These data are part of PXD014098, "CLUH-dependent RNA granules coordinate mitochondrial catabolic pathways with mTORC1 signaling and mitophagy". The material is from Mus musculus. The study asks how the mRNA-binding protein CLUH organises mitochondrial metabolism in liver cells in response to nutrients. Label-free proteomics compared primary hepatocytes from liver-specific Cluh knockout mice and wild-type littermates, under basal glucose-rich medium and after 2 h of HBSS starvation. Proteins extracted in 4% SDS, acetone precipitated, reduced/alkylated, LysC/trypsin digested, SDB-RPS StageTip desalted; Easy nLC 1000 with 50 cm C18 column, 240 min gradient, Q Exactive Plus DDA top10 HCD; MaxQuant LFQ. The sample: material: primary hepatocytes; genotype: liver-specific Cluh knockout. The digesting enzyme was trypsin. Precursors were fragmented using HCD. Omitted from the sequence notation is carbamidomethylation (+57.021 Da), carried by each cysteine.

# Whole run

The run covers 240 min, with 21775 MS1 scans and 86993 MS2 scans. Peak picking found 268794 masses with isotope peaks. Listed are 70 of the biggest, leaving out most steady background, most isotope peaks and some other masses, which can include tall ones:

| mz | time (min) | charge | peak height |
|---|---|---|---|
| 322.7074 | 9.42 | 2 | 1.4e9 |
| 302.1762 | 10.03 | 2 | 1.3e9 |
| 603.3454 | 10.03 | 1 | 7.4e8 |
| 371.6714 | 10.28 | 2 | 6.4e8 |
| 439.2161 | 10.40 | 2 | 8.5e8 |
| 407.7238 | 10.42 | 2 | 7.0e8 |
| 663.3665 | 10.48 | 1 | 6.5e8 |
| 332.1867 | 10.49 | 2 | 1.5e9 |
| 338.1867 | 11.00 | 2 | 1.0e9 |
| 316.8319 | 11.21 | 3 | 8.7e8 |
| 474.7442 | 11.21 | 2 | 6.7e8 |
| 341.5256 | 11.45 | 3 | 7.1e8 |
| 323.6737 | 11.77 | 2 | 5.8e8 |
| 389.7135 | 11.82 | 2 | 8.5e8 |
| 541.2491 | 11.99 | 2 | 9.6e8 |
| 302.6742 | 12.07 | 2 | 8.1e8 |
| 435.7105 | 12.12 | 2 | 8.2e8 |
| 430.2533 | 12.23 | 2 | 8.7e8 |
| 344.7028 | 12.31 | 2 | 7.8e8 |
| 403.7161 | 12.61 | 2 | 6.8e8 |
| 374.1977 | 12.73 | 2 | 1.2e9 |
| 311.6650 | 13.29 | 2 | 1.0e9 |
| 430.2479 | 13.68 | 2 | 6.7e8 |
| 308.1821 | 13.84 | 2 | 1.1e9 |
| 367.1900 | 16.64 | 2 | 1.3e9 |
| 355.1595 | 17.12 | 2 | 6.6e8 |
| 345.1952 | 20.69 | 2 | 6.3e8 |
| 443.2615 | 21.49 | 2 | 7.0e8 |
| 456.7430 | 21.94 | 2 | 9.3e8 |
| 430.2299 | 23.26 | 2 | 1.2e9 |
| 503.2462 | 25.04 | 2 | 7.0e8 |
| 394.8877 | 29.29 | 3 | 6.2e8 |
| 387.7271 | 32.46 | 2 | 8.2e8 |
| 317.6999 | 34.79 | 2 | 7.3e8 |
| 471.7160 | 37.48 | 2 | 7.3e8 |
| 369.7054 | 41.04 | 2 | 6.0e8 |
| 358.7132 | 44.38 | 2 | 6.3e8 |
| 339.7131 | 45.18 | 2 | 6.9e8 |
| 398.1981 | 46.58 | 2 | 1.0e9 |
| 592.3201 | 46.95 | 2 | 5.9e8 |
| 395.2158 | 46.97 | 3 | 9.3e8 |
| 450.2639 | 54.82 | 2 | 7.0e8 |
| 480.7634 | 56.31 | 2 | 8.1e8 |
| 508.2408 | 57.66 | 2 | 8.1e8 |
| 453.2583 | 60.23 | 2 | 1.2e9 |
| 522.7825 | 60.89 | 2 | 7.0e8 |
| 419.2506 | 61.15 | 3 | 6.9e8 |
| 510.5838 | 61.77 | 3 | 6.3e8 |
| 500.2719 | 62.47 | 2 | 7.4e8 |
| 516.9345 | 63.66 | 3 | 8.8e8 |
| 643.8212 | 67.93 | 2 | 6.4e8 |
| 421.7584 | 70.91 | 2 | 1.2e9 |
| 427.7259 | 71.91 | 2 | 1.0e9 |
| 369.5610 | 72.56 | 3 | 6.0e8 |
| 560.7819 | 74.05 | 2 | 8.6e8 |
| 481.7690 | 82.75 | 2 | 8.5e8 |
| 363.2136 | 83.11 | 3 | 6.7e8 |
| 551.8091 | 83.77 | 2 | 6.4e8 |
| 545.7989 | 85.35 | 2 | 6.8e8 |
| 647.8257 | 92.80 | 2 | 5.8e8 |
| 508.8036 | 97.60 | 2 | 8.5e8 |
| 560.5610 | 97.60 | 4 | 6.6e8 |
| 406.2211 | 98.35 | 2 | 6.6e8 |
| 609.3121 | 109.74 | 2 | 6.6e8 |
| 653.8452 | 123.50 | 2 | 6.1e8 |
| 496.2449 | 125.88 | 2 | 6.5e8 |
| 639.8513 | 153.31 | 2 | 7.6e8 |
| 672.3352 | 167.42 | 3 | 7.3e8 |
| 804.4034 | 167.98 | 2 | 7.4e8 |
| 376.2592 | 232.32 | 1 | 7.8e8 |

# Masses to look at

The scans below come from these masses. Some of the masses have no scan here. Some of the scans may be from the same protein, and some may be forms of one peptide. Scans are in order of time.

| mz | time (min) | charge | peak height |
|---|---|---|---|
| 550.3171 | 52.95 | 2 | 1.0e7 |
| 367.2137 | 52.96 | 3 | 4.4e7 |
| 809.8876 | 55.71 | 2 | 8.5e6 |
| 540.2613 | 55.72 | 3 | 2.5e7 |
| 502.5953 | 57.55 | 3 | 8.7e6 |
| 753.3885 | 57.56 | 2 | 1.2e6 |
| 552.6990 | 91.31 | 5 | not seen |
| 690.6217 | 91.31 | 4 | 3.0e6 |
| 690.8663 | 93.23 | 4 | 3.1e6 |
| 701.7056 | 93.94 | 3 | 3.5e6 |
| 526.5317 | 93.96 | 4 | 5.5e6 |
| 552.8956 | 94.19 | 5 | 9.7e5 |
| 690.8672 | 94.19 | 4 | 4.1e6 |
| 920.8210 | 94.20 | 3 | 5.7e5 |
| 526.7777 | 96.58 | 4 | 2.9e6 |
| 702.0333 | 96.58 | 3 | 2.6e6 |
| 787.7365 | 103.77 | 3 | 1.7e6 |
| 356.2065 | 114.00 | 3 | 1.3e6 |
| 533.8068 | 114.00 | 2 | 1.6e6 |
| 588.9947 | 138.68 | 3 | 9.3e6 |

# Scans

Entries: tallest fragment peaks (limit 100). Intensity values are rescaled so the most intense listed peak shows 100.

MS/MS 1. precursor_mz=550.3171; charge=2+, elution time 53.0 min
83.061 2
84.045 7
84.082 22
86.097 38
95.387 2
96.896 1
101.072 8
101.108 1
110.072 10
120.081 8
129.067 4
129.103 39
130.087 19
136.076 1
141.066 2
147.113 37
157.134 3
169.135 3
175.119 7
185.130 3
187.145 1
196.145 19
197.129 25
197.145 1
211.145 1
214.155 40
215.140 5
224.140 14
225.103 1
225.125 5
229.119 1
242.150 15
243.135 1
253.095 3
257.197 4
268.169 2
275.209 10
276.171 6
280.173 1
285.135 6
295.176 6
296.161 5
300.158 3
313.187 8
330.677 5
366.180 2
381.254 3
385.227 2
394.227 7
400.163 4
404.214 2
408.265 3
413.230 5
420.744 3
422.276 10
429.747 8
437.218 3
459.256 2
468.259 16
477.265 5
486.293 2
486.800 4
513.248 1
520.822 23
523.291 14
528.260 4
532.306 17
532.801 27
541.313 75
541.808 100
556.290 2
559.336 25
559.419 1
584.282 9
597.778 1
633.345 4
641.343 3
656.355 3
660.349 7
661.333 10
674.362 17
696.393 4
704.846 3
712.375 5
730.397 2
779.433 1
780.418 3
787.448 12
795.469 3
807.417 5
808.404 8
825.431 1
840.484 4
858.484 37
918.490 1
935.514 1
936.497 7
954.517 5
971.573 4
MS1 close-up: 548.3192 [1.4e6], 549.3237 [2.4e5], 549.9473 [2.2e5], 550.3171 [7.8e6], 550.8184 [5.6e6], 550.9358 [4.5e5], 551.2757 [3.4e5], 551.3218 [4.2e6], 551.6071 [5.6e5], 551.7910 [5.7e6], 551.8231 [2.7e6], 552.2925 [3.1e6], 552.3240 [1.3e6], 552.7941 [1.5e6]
Best match: QLALDHFKK (very high, 99%)
Ions assigned:
m/z 84.045: Q-NH3 immonium
m/z 84.082: K-NH3 immonium
m/z 86.097: L/I immonium
m/z 101.072: a1
m/z 101.108: K immonium
m/z 110.072: H immonium
m/z 120.081: F immonium
m/z 129.103: y1-H2O
m/z 130.087: y1-NH3
m/z 147.113: y1
m/z 157.134: LA-CO internal
m/z 185.130: LA internal
m/z 214.155: a2
m/z 224.140: b2-H2O
m/z 225.125: b2-NH3
m/z 229.119: LD internal
m/z 242.150: b2
m/z 253.095: DH internal
m/z 257.197: y2-H2O
m/z 275.209: y2
m/z 276.171: FK internal
m/z 280.173: y4²⁺
m/z 285.135: HF internal
m/z 295.176: b3-H2O
m/z 296.161: b3-NH3
m/z 300.158: ALD internal
m/z 313.187: b3
m/z 330.677: b6-H2O²⁺
m/z 366.180: LDH internal
m/z 385.227: y6-H2O²⁺
m/z 394.227: y6²⁺
m/z 400.163: DHF internal
m/z 404.214: b7-H2O²⁺
m/z 408.265: b4-H2O
m/z 413.230: HFK internal
m/z 420.744: y7-H2O²⁺
m/z 422.276: y3
m/z 429.747: y7²⁺
m/z 437.218: ALDH internal
m/z 468.259: b8-H2O²⁺
m/z 477.265: b8²⁺
m/z 486.293: y8²⁺
m/z 513.248: LDHF internal
m/z 523.291: b5-H2O
m/z 528.260: DHFK internal
m/z 541.313: parent-H2O²⁺
m/z 541.808: parent-NH3²⁺
m/z 559.336: y4
m/z 656.355: y5-H2O
m/z 660.349: b6-H2O
m/z 661.333: b6-NH3
m/z 674.362: y5
m/z 787.448: y6
m/z 807.417: b7-H2O
m/z 808.404: b7-NH3
m/z 825.431: b7
m/z 840.484: y7-H2O
m/z 858.484: y7
m/z 935.514: b8-H2O
m/z 936.497: b8-NH3
m/z 971.573: y8

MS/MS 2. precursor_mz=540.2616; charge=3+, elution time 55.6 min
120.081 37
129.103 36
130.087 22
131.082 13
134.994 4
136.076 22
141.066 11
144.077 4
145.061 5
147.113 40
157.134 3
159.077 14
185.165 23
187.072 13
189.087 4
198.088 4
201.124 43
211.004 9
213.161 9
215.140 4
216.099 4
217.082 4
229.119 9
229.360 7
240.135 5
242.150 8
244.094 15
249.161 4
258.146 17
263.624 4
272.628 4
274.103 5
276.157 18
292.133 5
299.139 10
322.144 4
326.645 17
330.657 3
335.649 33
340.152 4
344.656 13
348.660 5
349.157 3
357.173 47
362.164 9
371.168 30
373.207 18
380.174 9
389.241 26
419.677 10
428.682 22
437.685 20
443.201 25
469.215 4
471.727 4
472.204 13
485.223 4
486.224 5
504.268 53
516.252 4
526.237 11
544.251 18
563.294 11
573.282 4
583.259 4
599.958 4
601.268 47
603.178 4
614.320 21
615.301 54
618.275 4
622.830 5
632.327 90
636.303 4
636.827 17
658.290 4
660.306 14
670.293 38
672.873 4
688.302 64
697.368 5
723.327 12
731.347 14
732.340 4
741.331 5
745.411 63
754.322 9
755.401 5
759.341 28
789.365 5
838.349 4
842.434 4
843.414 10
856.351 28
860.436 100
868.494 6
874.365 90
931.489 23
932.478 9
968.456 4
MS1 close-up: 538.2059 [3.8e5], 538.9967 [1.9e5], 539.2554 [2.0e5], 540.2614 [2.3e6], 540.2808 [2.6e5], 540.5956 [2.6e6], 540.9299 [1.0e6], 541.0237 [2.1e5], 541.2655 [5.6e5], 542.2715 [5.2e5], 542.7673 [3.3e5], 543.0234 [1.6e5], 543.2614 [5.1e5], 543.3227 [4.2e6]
Best match: GGRGDTGSADIQDLEK (very high, 99%)
Ions assigned:
m/z 129.103: y1-H2O
m/z 130.087: y1-NH3
m/z 131.082: TG-CO internal
m/z 141.066: TG-H2O internal
m/z 145.061: GS internal
m/z 147.113: y1
m/z 159.077: TG internal
m/z 187.072: AD internal
m/z 189.087: DT-CO internal
m/z 198.088: GSA-H2O internal
m/z 201.124: DI-CO internal
m/z 216.099: GSA internal
m/z 217.082: DT internal
m/z 229.119: DI internal
m/z 242.150: IQ internal
m/z 244.094: QD internal
m/z 258.146: y2-H2O
m/z 263.624: b6-H2O²⁺
m/z 272.628: b6²⁺
m/z 274.103: GDT internal
m/z 276.157: y2
m/z 292.133: b7-H2O²⁺
m/z 335.649: b8-H2O²⁺
m/z 344.656: b8²⁺
m/z 371.168: b9-H2O²⁺
m/z 373.207: y6²⁺
m/z 380.174: b9²⁺
m/z 389.241: y3
m/z 428.682: b10-H2O²⁺
m/z 437.685: b10²⁺
m/z 443.201: b5
m/z 472.204: DIQD internal
m/z 485.223: b11-H2O²⁺
m/z 486.224: QDLE internal
m/z 504.268: y4
m/z 516.252: a6
m/z 526.237: b6-H2O
m/z 544.251: b6
m/z 583.259: b7-H2O
m/z 601.268: b7
m/z 614.320: y5-H2O
m/z 615.301: y5-NH3
m/z 632.327: y5
m/z 660.306: a8
m/z 670.293: b8-H2O
m/z 688.302: b8
m/z 731.347: a9
m/z 741.331: b9-H2O
m/z 745.411: y6
m/z 759.341: b9
m/z 842.434: y7-H2O
m/z 843.414: y7-NH3
m/z 856.351: b10-H2O
m/z 860.436: y7
m/z 874.365: b10

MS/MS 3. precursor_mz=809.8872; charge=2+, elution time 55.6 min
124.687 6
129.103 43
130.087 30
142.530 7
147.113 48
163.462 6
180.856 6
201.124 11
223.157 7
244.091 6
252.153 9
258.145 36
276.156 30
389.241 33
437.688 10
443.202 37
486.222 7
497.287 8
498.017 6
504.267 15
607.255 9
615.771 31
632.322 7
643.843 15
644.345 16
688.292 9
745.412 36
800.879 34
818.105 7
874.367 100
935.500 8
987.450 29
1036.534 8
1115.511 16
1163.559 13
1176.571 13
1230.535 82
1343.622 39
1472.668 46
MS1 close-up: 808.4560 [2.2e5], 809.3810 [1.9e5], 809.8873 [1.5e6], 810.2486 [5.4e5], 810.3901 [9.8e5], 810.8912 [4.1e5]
Same neutral mass as scan 2, at another charge and at about the same time. Recurring here: that scan's b10, b10²⁺, y1, y2, y3, y4, y5 and y6.
Best match: GGRGDTGSADIQDLEK (very high, 99%)
Ions assigned:
m/z 129.103: y1-H2O
m/z 130.087: y1-NH3
m/z 147.113: y1
m/z 244.091: QD internal
m/z 258.145: y2-H2O
m/z 276.156: y2
m/z 389.241: y3
m/z 437.688: b10²⁺
m/z 443.202: b5
m/z 486.222: QDLE internal
m/z 504.267: y4
m/z 607.255: b13-NH3²⁺
m/z 615.771: b13²⁺
m/z 632.322: y5
m/z 745.412: y6
m/z 800.879: parent-H2O²⁺
m/z 874.367: b10
m/z 987.450: b11
m/z 1115.511: b12
m/z 1176.571: y11
m/z 1230.535: b13
m/z 1343.622: b14
m/z 1472.668: b15

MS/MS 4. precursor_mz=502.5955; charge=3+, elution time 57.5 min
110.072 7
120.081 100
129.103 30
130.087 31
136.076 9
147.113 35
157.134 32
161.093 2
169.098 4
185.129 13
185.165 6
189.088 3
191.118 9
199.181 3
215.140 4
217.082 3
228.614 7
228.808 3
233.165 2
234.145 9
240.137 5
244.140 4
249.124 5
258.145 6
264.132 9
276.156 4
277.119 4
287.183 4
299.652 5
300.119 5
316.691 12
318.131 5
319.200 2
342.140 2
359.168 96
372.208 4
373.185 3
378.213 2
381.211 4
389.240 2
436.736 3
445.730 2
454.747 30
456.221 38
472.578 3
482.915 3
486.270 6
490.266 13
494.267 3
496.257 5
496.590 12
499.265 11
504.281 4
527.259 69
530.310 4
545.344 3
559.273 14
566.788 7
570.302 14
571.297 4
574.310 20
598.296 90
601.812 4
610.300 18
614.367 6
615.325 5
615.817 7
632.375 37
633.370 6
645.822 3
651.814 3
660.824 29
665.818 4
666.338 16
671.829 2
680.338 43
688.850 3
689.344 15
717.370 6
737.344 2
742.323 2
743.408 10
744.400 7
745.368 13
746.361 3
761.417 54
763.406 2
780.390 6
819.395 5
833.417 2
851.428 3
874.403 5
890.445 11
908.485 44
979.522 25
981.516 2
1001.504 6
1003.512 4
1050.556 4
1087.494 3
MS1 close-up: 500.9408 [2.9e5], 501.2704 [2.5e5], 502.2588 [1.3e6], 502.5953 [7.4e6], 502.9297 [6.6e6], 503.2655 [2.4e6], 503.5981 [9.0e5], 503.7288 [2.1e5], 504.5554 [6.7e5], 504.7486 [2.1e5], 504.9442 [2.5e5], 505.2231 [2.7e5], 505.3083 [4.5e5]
Best match: RSDPAAFESRLEK (very high, 99%)
Ions assigned:
m/z 120.081: F immonium
m/z 129.103: y1-H2O
m/z 130.087: y1-NH3
m/z 147.113: y1
m/z 169.098: PA internal
m/z 189.088: ES-CO internal
m/z 217.082: ES internal
m/z 228.614: b4²⁺
m/z 240.137: PAA internal
m/z 244.140: b2
m/z 249.124: FE-CO internal
m/z 258.145: y2-H2O
m/z 264.132: b5²⁺
m/z 276.156: y2
m/z 277.119: FE internal
m/z 299.652: b6²⁺
m/z 300.119: SDP internal
m/z 316.691: y5²⁺
m/z 342.140: b3-NH3
m/z 359.168: b3
m/z 373.185: b7²⁺
m/z 381.211: y6²⁺
m/z 389.240: y3
m/z 454.747: y7²⁺
m/z 456.221: b4
m/z 486.270: ESRL internal
m/z 490.266: y8²⁺
m/z 496.590: parent-H2O³⁺
m/z 499.265: a5
m/z 527.259: b5
m/z 545.344: y4
m/z 559.273: b10²⁺
m/z 570.302: a6
m/z 574.310: y10²⁺
m/z 598.296: b6
m/z 614.367: y5-H2O
m/z 615.817: b11²⁺
m/z 632.375: y5
m/z 666.338: y12-H2O²⁺
m/z 671.829: b12-NH3²⁺
m/z 680.338: b12²⁺
m/z 717.370: a7
m/z 743.408: y6-H2O
m/z 745.368: b7
m/z 761.417: y6
m/z 874.403: b8
m/z 908.485: y7
m/z 979.522: y8
m/z 1050.556: y9

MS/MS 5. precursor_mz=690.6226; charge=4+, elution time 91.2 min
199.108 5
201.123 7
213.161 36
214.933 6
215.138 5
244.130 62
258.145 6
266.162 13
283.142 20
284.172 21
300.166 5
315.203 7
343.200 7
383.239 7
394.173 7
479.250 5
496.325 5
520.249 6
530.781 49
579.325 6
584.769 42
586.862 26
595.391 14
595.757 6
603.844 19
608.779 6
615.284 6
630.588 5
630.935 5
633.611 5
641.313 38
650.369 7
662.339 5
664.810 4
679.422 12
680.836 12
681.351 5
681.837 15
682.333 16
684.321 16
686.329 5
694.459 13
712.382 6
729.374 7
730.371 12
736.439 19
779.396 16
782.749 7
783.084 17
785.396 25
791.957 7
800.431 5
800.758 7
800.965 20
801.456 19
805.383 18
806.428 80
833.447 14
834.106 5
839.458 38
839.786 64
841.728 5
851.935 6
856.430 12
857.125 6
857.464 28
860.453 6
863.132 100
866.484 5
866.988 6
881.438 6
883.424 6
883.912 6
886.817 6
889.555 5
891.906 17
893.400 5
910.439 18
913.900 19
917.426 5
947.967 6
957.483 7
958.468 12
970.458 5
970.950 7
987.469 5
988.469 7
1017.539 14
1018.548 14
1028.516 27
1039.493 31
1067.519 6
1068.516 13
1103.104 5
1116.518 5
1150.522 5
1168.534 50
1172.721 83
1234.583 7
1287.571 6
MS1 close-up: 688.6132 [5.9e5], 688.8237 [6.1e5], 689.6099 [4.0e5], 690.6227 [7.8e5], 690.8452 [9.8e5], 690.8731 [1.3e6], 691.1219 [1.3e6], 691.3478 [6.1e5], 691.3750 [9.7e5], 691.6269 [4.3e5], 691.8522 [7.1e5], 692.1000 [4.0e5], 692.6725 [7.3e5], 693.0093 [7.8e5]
Best match: TAAVASRGAGDAMENGKPGPVQVVLVHK (very high, 99%)
Ions assigned:
m/z 244.130: b3
m/z 258.145: VAS internal
m/z 266.162: y2-H2O
m/z 284.172: y2
m/z 300.166: NGK internal
m/z 315.203: a4
m/z 343.200: b4
m/z 383.239: y3
m/z 479.250: b11²⁺
m/z 496.325: y4
m/z 586.862: y11²⁺
m/z 595.391: y5
m/z 679.422: y13²⁺
m/z 694.459: y6
m/z 736.439: y14²⁺
m/z 782.749: y23³⁺
m/z 783.084: y23³⁺ M+1
m/z 791.957: y15-H2O²⁺
m/z 800.965: y15²⁺
m/z 806.428: y24³⁺
m/z 839.458: y25³⁺
m/z 839.786: y25³⁺ M+1
m/z 857.464: y16-H2O²⁺
m/z 863.132: y26³⁺
m/z 866.484: y16²⁺
m/z 866.988: y16²⁺ M+1
m/z 886.817: y27³⁺
m/z 957.483: b11
m/z 1028.516: b12
m/z 1172.721: y11

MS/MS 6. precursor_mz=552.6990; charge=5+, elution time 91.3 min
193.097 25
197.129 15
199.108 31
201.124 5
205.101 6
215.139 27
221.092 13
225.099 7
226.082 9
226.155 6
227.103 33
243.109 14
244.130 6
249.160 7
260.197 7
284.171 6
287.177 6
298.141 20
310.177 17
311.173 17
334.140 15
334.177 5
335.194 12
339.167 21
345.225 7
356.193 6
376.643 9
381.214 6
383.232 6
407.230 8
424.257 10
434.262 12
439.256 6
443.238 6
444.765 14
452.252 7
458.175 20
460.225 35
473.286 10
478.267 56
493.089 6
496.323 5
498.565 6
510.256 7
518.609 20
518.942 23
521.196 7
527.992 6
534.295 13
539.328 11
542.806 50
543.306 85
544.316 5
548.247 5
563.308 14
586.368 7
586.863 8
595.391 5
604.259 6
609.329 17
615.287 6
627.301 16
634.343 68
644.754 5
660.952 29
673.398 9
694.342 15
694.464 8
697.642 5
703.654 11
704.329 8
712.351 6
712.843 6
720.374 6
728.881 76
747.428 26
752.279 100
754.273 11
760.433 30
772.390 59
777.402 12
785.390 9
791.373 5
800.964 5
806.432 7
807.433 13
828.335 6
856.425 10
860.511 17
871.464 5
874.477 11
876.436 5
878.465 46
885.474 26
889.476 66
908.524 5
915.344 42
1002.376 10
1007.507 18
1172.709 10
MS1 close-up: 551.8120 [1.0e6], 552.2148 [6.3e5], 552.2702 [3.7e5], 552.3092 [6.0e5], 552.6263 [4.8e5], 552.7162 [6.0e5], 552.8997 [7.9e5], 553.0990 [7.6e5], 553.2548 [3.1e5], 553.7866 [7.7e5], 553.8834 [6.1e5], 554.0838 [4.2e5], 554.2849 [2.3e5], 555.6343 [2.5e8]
Same neutral mass as scan 5, in a different charge state and at about the same time. Shared peaks include that scan's y2, y4, y5, y6, y11, y11²⁺, y15²⁺ and y24³⁺.
Best match: TAAVASRGAGDAMENGKPGPVQVVLVHK (high, 90%)
Ions assigned:
m/z 244.130: b3
m/z 284.171: y2
m/z 496.323: y4
m/z 586.863: y11²⁺
m/z 595.391: y5
m/z 694.464: y6
m/z 800.964: y15²⁺
m/z 806.432: y24³⁺
m/z 1172.709: y11
Probable co-eluting peptide: QNLIAEVSTK [z=2] - b2 243.109, y3 335.194, b3 356.193, y4 434.262, y5 563.308, y6 634.343, y7 747.428, y8 860.511

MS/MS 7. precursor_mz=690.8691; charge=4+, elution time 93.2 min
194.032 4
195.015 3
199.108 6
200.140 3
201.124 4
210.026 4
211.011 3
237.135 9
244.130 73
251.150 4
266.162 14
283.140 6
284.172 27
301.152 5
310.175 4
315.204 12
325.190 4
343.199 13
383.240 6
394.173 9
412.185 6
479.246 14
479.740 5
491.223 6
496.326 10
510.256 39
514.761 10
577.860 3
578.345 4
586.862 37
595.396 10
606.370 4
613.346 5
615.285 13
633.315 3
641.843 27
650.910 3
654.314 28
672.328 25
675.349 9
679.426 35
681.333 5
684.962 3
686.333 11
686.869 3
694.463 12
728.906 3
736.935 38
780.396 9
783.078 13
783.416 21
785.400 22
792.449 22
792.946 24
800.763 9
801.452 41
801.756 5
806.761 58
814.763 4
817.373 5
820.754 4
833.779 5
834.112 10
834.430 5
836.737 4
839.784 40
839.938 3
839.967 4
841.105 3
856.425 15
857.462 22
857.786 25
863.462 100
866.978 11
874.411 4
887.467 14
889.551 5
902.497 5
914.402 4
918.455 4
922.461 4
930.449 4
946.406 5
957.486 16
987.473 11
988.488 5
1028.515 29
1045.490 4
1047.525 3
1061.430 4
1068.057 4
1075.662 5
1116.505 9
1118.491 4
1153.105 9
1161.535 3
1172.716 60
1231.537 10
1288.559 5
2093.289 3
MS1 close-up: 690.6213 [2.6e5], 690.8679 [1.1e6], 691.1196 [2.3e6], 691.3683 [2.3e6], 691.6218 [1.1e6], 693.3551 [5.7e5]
Relative to scan 5, the neutral mass is about 0.99 Da heavier. Recurring here: that scan's y2, y3, y4, y5, y6, y11, y11²⁺ and y13²⁺. Shifted by that mass, divided by the ion's charge: scan 5's y14²⁺ to 736.935, y15²⁺ to 801.452, y16²⁺ to 866.978, y23³⁺ to 783.078, y24³⁺ to 806.761.
Best match: TAAVASRGAGDAMEN(deam)GKPGPVQVVLVHK (very high, 99%)
Ions assigned:
m/z 237.135: VH internal
m/z 244.130: b3
m/z 266.162: y2-H2O
m/z 284.172: y2
m/z 301.152: N(deam)GK internal
m/z 315.204: a4
m/z 325.190: b4-H2O
m/z 343.199: b4
m/z 383.240: y3
m/z 479.246: b11²⁺
m/z 496.326: y4
m/z 514.761: b12²⁺
m/z 578.345: y11-NH3²⁺
m/z 586.862: y11²⁺
m/z 595.396: y5
m/z 650.910: y12²⁺
m/z 679.426: y13²⁺
m/z 694.463: y6
m/z 736.935: y14²⁺
m/z 783.078: y23³⁺
m/z 783.416: y23³⁺ M+1
m/z 792.449: y15-H2O²⁺
m/z 792.946: y15-NH3²⁺
m/z 801.452: y15²⁺
m/z 806.761: y24³⁺
m/z 839.784: y25³⁺
m/z 863.462: y26³⁺
m/z 866.978: y16²⁺
m/z 902.497: y17²⁺
m/z 957.486: b11
m/z 1028.515: b12
m/z 1075.662: y10
m/z 1172.716: y11

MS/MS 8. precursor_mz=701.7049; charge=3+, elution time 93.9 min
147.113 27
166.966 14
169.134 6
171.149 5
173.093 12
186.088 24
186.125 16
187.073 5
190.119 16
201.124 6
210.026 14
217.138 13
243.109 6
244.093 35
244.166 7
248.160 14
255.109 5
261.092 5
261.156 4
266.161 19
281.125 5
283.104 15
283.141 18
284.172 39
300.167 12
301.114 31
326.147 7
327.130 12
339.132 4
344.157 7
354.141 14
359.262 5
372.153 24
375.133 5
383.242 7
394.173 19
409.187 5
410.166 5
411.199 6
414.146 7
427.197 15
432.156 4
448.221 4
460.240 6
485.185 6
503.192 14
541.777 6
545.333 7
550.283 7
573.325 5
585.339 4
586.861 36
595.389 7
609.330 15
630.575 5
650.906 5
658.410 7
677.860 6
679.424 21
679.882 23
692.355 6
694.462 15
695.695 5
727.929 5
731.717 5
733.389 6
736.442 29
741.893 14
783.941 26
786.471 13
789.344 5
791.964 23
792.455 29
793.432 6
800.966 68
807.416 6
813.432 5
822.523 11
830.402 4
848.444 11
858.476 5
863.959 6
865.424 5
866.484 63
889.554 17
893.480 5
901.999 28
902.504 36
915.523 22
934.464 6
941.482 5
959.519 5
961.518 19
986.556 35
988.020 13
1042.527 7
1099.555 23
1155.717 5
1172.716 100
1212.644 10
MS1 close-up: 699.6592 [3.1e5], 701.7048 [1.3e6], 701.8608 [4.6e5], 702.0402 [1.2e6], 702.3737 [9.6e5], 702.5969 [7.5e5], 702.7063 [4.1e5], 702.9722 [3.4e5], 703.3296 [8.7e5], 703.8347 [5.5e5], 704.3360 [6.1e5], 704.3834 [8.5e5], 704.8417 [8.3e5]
Compared with scan 6, this peptide measures about 656.37 Da lighter. The peaks in common include scan 6's y2, y5, y6, y11, y11²⁺ and y15²⁺.
Best match: GAGDAMENGKPGPVQVVLVHK (very high, 99%)
Ions assigned:
m/z 147.113: y1
m/z 186.088: b3
m/z 186.125: GK internal
m/z 187.073: DA internal
m/z 244.093: EN internal
m/z 261.092: ME internal
m/z 266.161: y2-H2O
m/z 283.104: b4-H2O
m/z 284.172: y2
m/z 300.167: NGK internal
m/z 301.114: b4
m/z 344.157: a5
m/z 354.141: b5-H2O
m/z 372.153: b5
m/z 375.133: MEN internal
m/z 383.242: y3
m/z 432.156: MENG internal
m/z 485.185: b6-H2O
m/z 503.192: b6
m/z 586.861: y11²⁺
m/z 595.389: y5
m/z 650.906: y12²⁺
m/z 679.424: y13²⁺
m/z 694.462: y6
m/z 695.695: parent-H2O³⁺
m/z 727.929: y14-NH3²⁺
m/z 736.442: y14²⁺
m/z 791.964: y15-H2O²⁺
m/z 792.455: y15-NH3²⁺
m/z 800.966: y15²⁺
m/z 822.523: y7
m/z 866.484: y16²⁺
m/z 893.480: y17-NH3²⁺
m/z 901.999: y17²⁺
m/z 902.504: y17²⁺ M+1
m/z 959.519: y18²⁺
m/z 988.020: y19²⁺
m/z 1172.716: y11

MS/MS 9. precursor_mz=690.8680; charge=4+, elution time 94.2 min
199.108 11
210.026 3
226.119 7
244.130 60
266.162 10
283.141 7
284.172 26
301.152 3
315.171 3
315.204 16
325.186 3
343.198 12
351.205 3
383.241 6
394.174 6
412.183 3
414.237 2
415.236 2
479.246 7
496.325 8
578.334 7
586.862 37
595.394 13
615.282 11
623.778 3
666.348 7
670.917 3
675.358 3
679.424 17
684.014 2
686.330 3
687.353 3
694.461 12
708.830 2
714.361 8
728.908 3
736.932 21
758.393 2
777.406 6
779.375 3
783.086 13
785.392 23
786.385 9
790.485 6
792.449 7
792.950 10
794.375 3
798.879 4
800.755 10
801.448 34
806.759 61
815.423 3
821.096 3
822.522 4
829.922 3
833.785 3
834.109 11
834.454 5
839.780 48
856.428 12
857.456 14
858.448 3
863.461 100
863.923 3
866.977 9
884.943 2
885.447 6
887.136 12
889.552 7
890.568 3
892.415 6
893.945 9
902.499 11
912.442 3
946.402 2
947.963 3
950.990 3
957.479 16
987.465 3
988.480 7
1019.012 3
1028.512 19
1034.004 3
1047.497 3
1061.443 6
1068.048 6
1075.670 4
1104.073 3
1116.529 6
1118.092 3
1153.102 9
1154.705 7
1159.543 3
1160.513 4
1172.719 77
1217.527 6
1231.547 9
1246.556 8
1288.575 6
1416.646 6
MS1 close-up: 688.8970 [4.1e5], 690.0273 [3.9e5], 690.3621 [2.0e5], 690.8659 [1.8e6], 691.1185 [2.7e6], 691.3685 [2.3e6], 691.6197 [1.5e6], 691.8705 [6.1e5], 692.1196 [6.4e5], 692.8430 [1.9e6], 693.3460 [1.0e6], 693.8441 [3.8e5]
Same precursor as scan 7. Shared peaks include that scan's y14²⁺, y15²⁺, y16²⁺, y17²⁺, y23³⁺, y24³⁺, y25³⁺ and y26³⁺.
Best match: TAAVASRGAGDAMEN(deam)GKPGPVQVVLVHK (very high, 99%)
Ions assigned:
m/z 226.119: b3-H2O
m/z 244.130: b3
m/z 266.162: y2-H2O
m/z 284.172: y2
m/z 301.152: N(deam)GK internal
m/z 315.204: a4
m/z 325.186: b4-H2O
m/z 343.198: b4
m/z 351.205: PGPV internal
m/z 383.241: y3
m/z 414.237: b5
m/z 479.246: b11²⁺
m/z 496.325: y4
m/z 578.334: PGPVQV internal
m/z 586.862: y11²⁺
m/z 595.394: y5
m/z 670.917: y13-NH3²⁺
m/z 679.424: y13²⁺
m/z 694.461: y6
m/z 736.932: y14²⁺
m/z 783.086: y23³⁺
m/z 792.449: y15-H2O²⁺
m/z 792.950: y15-NH3²⁺
m/z 801.448: y15²⁺
m/z 806.759: y24³⁺
m/z 822.522: y7
m/z 839.780: y25³⁺
m/z 863.461: y26³⁺
m/z 866.977: y16²⁺
m/z 887.136: y27³⁺
m/z 902.499: y17²⁺
m/z 957.479: b11
m/z 1028.512: b12
m/z 1034.004: b22²⁺
m/z 1075.670: y10
m/z 1159.543: b13
m/z 1172.719: y11

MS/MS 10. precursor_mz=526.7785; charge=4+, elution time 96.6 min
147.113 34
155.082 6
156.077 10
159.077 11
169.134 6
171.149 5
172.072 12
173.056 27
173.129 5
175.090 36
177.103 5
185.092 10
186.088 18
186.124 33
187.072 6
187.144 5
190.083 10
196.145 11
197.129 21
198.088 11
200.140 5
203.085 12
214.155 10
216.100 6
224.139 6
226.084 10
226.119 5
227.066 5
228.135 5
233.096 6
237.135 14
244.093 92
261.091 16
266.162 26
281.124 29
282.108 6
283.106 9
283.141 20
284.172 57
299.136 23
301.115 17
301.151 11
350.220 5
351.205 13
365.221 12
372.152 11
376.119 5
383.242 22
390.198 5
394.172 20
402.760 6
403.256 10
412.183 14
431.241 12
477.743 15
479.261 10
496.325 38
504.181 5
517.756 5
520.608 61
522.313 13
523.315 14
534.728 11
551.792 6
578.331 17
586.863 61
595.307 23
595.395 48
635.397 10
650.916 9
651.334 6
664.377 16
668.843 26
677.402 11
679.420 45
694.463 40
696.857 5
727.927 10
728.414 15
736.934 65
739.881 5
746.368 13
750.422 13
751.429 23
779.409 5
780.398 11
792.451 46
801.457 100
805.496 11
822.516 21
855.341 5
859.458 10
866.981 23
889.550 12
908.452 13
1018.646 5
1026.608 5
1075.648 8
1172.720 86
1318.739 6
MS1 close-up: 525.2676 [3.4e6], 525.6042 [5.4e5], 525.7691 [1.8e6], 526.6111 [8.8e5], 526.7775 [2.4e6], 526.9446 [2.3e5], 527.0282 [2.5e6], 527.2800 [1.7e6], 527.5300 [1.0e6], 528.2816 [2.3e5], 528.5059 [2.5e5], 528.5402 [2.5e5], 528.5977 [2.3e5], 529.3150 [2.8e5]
Compared with scan 8, this peptide measures about 0.99 Da heavier. Recurring here: that scan's y3, y5, y6, y7, y11, y11²⁺, y12²⁺ and y13²⁺. Shifted by that mass, divided by the ion's charge: scan 8's y14²⁺ to 736.934, y15²⁺ to 801.457, y16²⁺ to 866.981.
Best match: GAGDAMEN(deam)GKPGPVQVVLVHK (very high, 99%)
Ions assigned:
m/z 147.113: y1
m/z 155.082: PG internal
m/z 159.077: DA-CO internal
m/z 169.134: PV-CO internal
m/z 173.056: GD internal
m/z 175.090: AM-CO internal
m/z 186.088: b3
m/z 186.124: GK internal
m/z 187.072: DA internal
m/z 197.129: PV internal
m/z 200.140: VQ-CO internal
m/z 203.085: AM internal
m/z 228.135: VQ internal
m/z 233.096: ME-CO internal
m/z 237.135: VH internal
m/z 244.093: AGD internal
m/z 261.091: ME internal
m/z 266.162: y2-H2O
m/z 283.106: b4-H2O
m/z 284.172: y2
m/z 301.115: b4
m/z 301.151: N(deam)GK internal
m/z 350.220: LVH internal
m/z 351.205: PGPV internal
m/z 372.152: b5
m/z 376.119: MEN(deam) internal
m/z 383.242: y3
m/z 403.256: y7-NH3²⁺
m/z 479.261: PGPVQ internal
m/z 496.325: y4
m/z 534.728: b12-H2O²⁺
m/z 578.331: PGPVQV internal
m/z 586.863: y11²⁺
m/z 595.395: y5
m/z 650.916: y12²⁺
m/z 679.420: y13²⁺
m/z 694.463: y6
m/z 728.414: y14-NH3²⁺
m/z 736.934: y14²⁺
m/z 792.451: y15-H2O²⁺
m/z 801.457: y15²⁺
m/z 805.496: y7-NH3
m/z 822.516: y7
m/z 866.981: y16²⁺
m/z 1018.646: y9
m/z 1172.720: y11

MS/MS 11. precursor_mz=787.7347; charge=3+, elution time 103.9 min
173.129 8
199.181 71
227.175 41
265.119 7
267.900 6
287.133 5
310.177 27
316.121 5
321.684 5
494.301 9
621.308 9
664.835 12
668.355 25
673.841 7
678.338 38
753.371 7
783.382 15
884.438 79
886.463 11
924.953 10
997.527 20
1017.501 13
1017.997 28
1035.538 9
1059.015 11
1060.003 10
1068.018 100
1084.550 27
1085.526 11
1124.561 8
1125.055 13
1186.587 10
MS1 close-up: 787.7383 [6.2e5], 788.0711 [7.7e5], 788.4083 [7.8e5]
Best match: LLTGQYRDTQTSITDSSAIYK (very high, 99%)
Ions assigned:
m/z 199.181: a2
m/z 227.175: b2
m/z 287.133: TGQ internal
m/z 310.177: y2
m/z 494.301: y4
m/z 668.355: y6
m/z 673.841: b12-H2O²⁺
m/z 783.382: y7
m/z 884.438: y8
m/z 924.953: y16²⁺
m/z 997.527: y9
m/z 1017.501: y18²⁺
m/z 1017.997: b19-NH3²⁺
m/z 1059.015: y19-H2O²⁺
m/z 1068.018: y19²⁺
m/z 1084.550: y10
m/z 1124.561: y20²⁺
m/z 1125.055: y20²⁺ M+1

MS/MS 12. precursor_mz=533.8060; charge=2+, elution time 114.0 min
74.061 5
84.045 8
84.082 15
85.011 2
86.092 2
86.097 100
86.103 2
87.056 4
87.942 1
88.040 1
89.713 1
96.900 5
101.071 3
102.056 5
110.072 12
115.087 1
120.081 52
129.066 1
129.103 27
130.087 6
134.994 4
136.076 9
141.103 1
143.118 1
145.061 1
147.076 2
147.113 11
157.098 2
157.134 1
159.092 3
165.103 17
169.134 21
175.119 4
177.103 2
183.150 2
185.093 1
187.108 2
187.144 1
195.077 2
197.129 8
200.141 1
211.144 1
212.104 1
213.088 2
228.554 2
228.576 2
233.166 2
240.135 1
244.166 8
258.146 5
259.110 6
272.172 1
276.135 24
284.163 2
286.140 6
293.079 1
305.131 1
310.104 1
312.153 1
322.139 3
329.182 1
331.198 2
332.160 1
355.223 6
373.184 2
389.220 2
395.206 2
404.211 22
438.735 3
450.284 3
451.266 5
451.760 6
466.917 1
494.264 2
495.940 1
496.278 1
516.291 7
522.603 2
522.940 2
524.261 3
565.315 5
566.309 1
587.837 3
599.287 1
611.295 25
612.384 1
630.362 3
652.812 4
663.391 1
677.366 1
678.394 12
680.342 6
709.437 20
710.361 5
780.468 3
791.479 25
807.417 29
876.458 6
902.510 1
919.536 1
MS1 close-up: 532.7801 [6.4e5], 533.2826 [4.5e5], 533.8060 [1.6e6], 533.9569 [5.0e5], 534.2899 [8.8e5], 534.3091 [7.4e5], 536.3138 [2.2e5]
Best match: FQLLDRFK (very high, 99%)
Ions assigned:
m/z 84.045: Q-NH3 immonium
m/z 84.082: K-NH3 immonium
m/z 86.097: L/I immonium
m/z 88.040: D immonium
m/z 101.071: Q immonium
m/z 120.081: F immonium
m/z 129.103: y1-H2O
m/z 130.087: y1-NH3
m/z 147.113: y1
m/z 259.110: b2-NH3
m/z 276.135: b2
m/z 389.220: b3
m/z 450.284: y3
m/z 451.266: y7-H2O²⁺
m/z 451.760: y7-NH3²⁺
m/z 565.315: y4
m/z 678.394: y5
m/z 791.479: y6
m/z 902.510: y7-NH3
m/z 919.536: y7

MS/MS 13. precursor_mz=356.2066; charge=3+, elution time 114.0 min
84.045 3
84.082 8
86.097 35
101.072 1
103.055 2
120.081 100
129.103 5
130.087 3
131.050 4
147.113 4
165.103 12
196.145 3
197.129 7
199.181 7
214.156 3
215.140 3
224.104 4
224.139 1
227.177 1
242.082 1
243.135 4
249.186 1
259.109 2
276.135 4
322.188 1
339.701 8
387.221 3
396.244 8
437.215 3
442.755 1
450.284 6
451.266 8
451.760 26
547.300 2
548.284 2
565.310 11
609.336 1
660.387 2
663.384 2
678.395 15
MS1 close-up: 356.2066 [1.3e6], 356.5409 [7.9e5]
Same neutral mass as scan 12, in a different charge state and at about the same time. Shared peaks include that scan's b2, y1, y3, y4 and y5.
Best match: FQLLDRFK (very high, 99%)
Ions assigned:
m/z 84.045: Q-NH3 immonium
m/z 84.082: K-NH3 immonium
m/z 86.097: L/I immonium
m/z 101.072: Q immonium
m/z 120.081: F immonium
m/z 129.103: y1-H2O
m/z 130.087: y1-NH3
m/z 147.113: y1
m/z 199.181: LL-CO internal
m/z 227.177: LL internal
m/z 259.109: b2-NH3
m/z 276.135: b2
m/z 339.701: y5²⁺
m/z 387.221: b6²⁺
m/z 396.244: y6²⁺
m/z 450.284: y3
m/z 451.266: y7-H2O²⁺
m/z 451.760: y7-NH3²⁺
m/z 547.300: y4-H2O
m/z 548.284: y4-NH3
m/z 565.310: y4
m/z 660.387: y5-H2O
m/z 678.395: y5

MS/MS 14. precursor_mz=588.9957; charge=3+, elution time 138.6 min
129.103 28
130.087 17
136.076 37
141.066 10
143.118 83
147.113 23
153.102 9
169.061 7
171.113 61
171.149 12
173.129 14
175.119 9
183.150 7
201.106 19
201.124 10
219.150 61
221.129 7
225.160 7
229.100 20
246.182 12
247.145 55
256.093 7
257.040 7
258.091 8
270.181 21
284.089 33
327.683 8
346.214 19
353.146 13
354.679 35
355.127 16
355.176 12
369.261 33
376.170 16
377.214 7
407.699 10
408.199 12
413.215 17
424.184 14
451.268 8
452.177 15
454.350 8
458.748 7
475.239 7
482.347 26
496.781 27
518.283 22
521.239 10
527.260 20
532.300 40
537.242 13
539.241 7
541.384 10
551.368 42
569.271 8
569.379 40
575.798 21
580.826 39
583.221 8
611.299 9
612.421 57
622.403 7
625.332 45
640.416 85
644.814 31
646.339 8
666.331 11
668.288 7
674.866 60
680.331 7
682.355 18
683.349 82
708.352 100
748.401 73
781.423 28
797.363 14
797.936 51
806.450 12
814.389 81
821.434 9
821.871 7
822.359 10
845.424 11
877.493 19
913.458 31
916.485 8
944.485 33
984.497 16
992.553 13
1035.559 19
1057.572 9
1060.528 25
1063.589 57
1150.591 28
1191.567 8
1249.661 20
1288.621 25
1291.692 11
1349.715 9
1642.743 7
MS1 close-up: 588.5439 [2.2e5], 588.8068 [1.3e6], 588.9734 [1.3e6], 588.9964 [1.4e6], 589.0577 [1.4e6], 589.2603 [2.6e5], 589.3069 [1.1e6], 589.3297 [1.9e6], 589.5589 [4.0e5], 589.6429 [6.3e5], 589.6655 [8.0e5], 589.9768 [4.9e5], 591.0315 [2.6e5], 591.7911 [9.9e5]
Best match: AVVFVVDSAAFQREVK (very high, 99%)
Ions assigned:
m/z 129.103: y1-H2O
m/z 130.087: y1-NH3
m/z 143.118: a2
m/z 147.113: y1
m/z 153.102: b2-H2O
m/z 171.113: b2
m/z 246.182: y2
m/z 270.181: b3
m/z 346.214: VVF internal
m/z 518.283: y9²⁺
m/z 575.798: y10²⁺
m/z 625.332: y11²⁺
m/z 674.866: y12²⁺
m/z 748.401: y13²⁺
m/z 797.936: y14²⁺
m/z 806.450: y6
m/z 877.493: y7
m/z 1035.559: y9
m/z 1150.591: y10
m/z 1249.661: y11

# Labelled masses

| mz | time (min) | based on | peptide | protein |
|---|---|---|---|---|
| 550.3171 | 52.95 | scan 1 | QLALDHFKK | Atl3 |
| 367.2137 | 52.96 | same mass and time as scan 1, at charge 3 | QLALDHFKK | Atl3 |
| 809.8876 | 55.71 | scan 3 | GGRGDTGSADIQDLEK | Srprb |
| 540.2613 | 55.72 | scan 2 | GGRGDTGSADIQDLEK | Srprb |
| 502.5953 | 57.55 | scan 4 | RSDPAAFESRLEK | Atpaf1 |
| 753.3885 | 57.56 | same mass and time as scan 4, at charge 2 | RSDPAAFESRLEK | Atpaf1 |
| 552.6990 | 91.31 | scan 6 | TAAVASRGAGDAMENGKPGPVQVVLVHK | Atl3 |
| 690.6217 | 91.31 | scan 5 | TAAVASRGAGDAMENGKPGPVQVVLVHK | Atl3 |
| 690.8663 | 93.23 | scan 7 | TAAVASRGAGDAMEN(deam)GKPGPVQVVLVHK | Atl3 |
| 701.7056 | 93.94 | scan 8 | GAGDAMENGKPGPVQVVLVHK | Atl3 |
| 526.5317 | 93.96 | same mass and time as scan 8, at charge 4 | GAGDAMENGKPGPVQVVLVHK | Atl3 |
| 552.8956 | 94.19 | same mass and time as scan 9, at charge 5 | TAAVASRGAGDAMEN(deam)GKPGPVQVVLVHK | Atl3 |
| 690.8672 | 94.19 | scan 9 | TAAVASRGAGDAMEN(deam)GKPGPVQVVLVHK | Atl3 |
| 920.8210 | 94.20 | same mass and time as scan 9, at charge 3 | TAAVASRGAGDAMEN(deam)GKPGPVQVVLVHK | Atl3 |
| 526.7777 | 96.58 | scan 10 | GAGDAMEN(deam)GKPGPVQVVLVHK | Atl3 |
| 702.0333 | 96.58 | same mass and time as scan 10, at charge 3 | GAGDAMEN(deam)GKPGPVQVVLVHK | Atl3 |
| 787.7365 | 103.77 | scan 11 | LLTGQYRDTQTSITDSSAIYK | Srprb |
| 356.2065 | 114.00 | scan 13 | FQLLDRFK | Srprb |
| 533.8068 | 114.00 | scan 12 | FQLLDRFK | Srprb |
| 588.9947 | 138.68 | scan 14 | AVVFVVDSAAFQREVK | Srprb |

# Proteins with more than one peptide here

- Scans 1, 5, 6, 7, 8, 9 and 10: 3 peptides of Atlastin-3 (Atl3, Q91YH5). These scans cover residues 7-34 and 392-400 of its 541 residues.
- Scans 2, 3, 11, 12, 13 and 14: 4 peptides of Signal recognition particle receptor subunit beta (Srprb, P47758). These scans cover residues 82-102, 124-131, 136-151 and 248-263 of its 269 residues.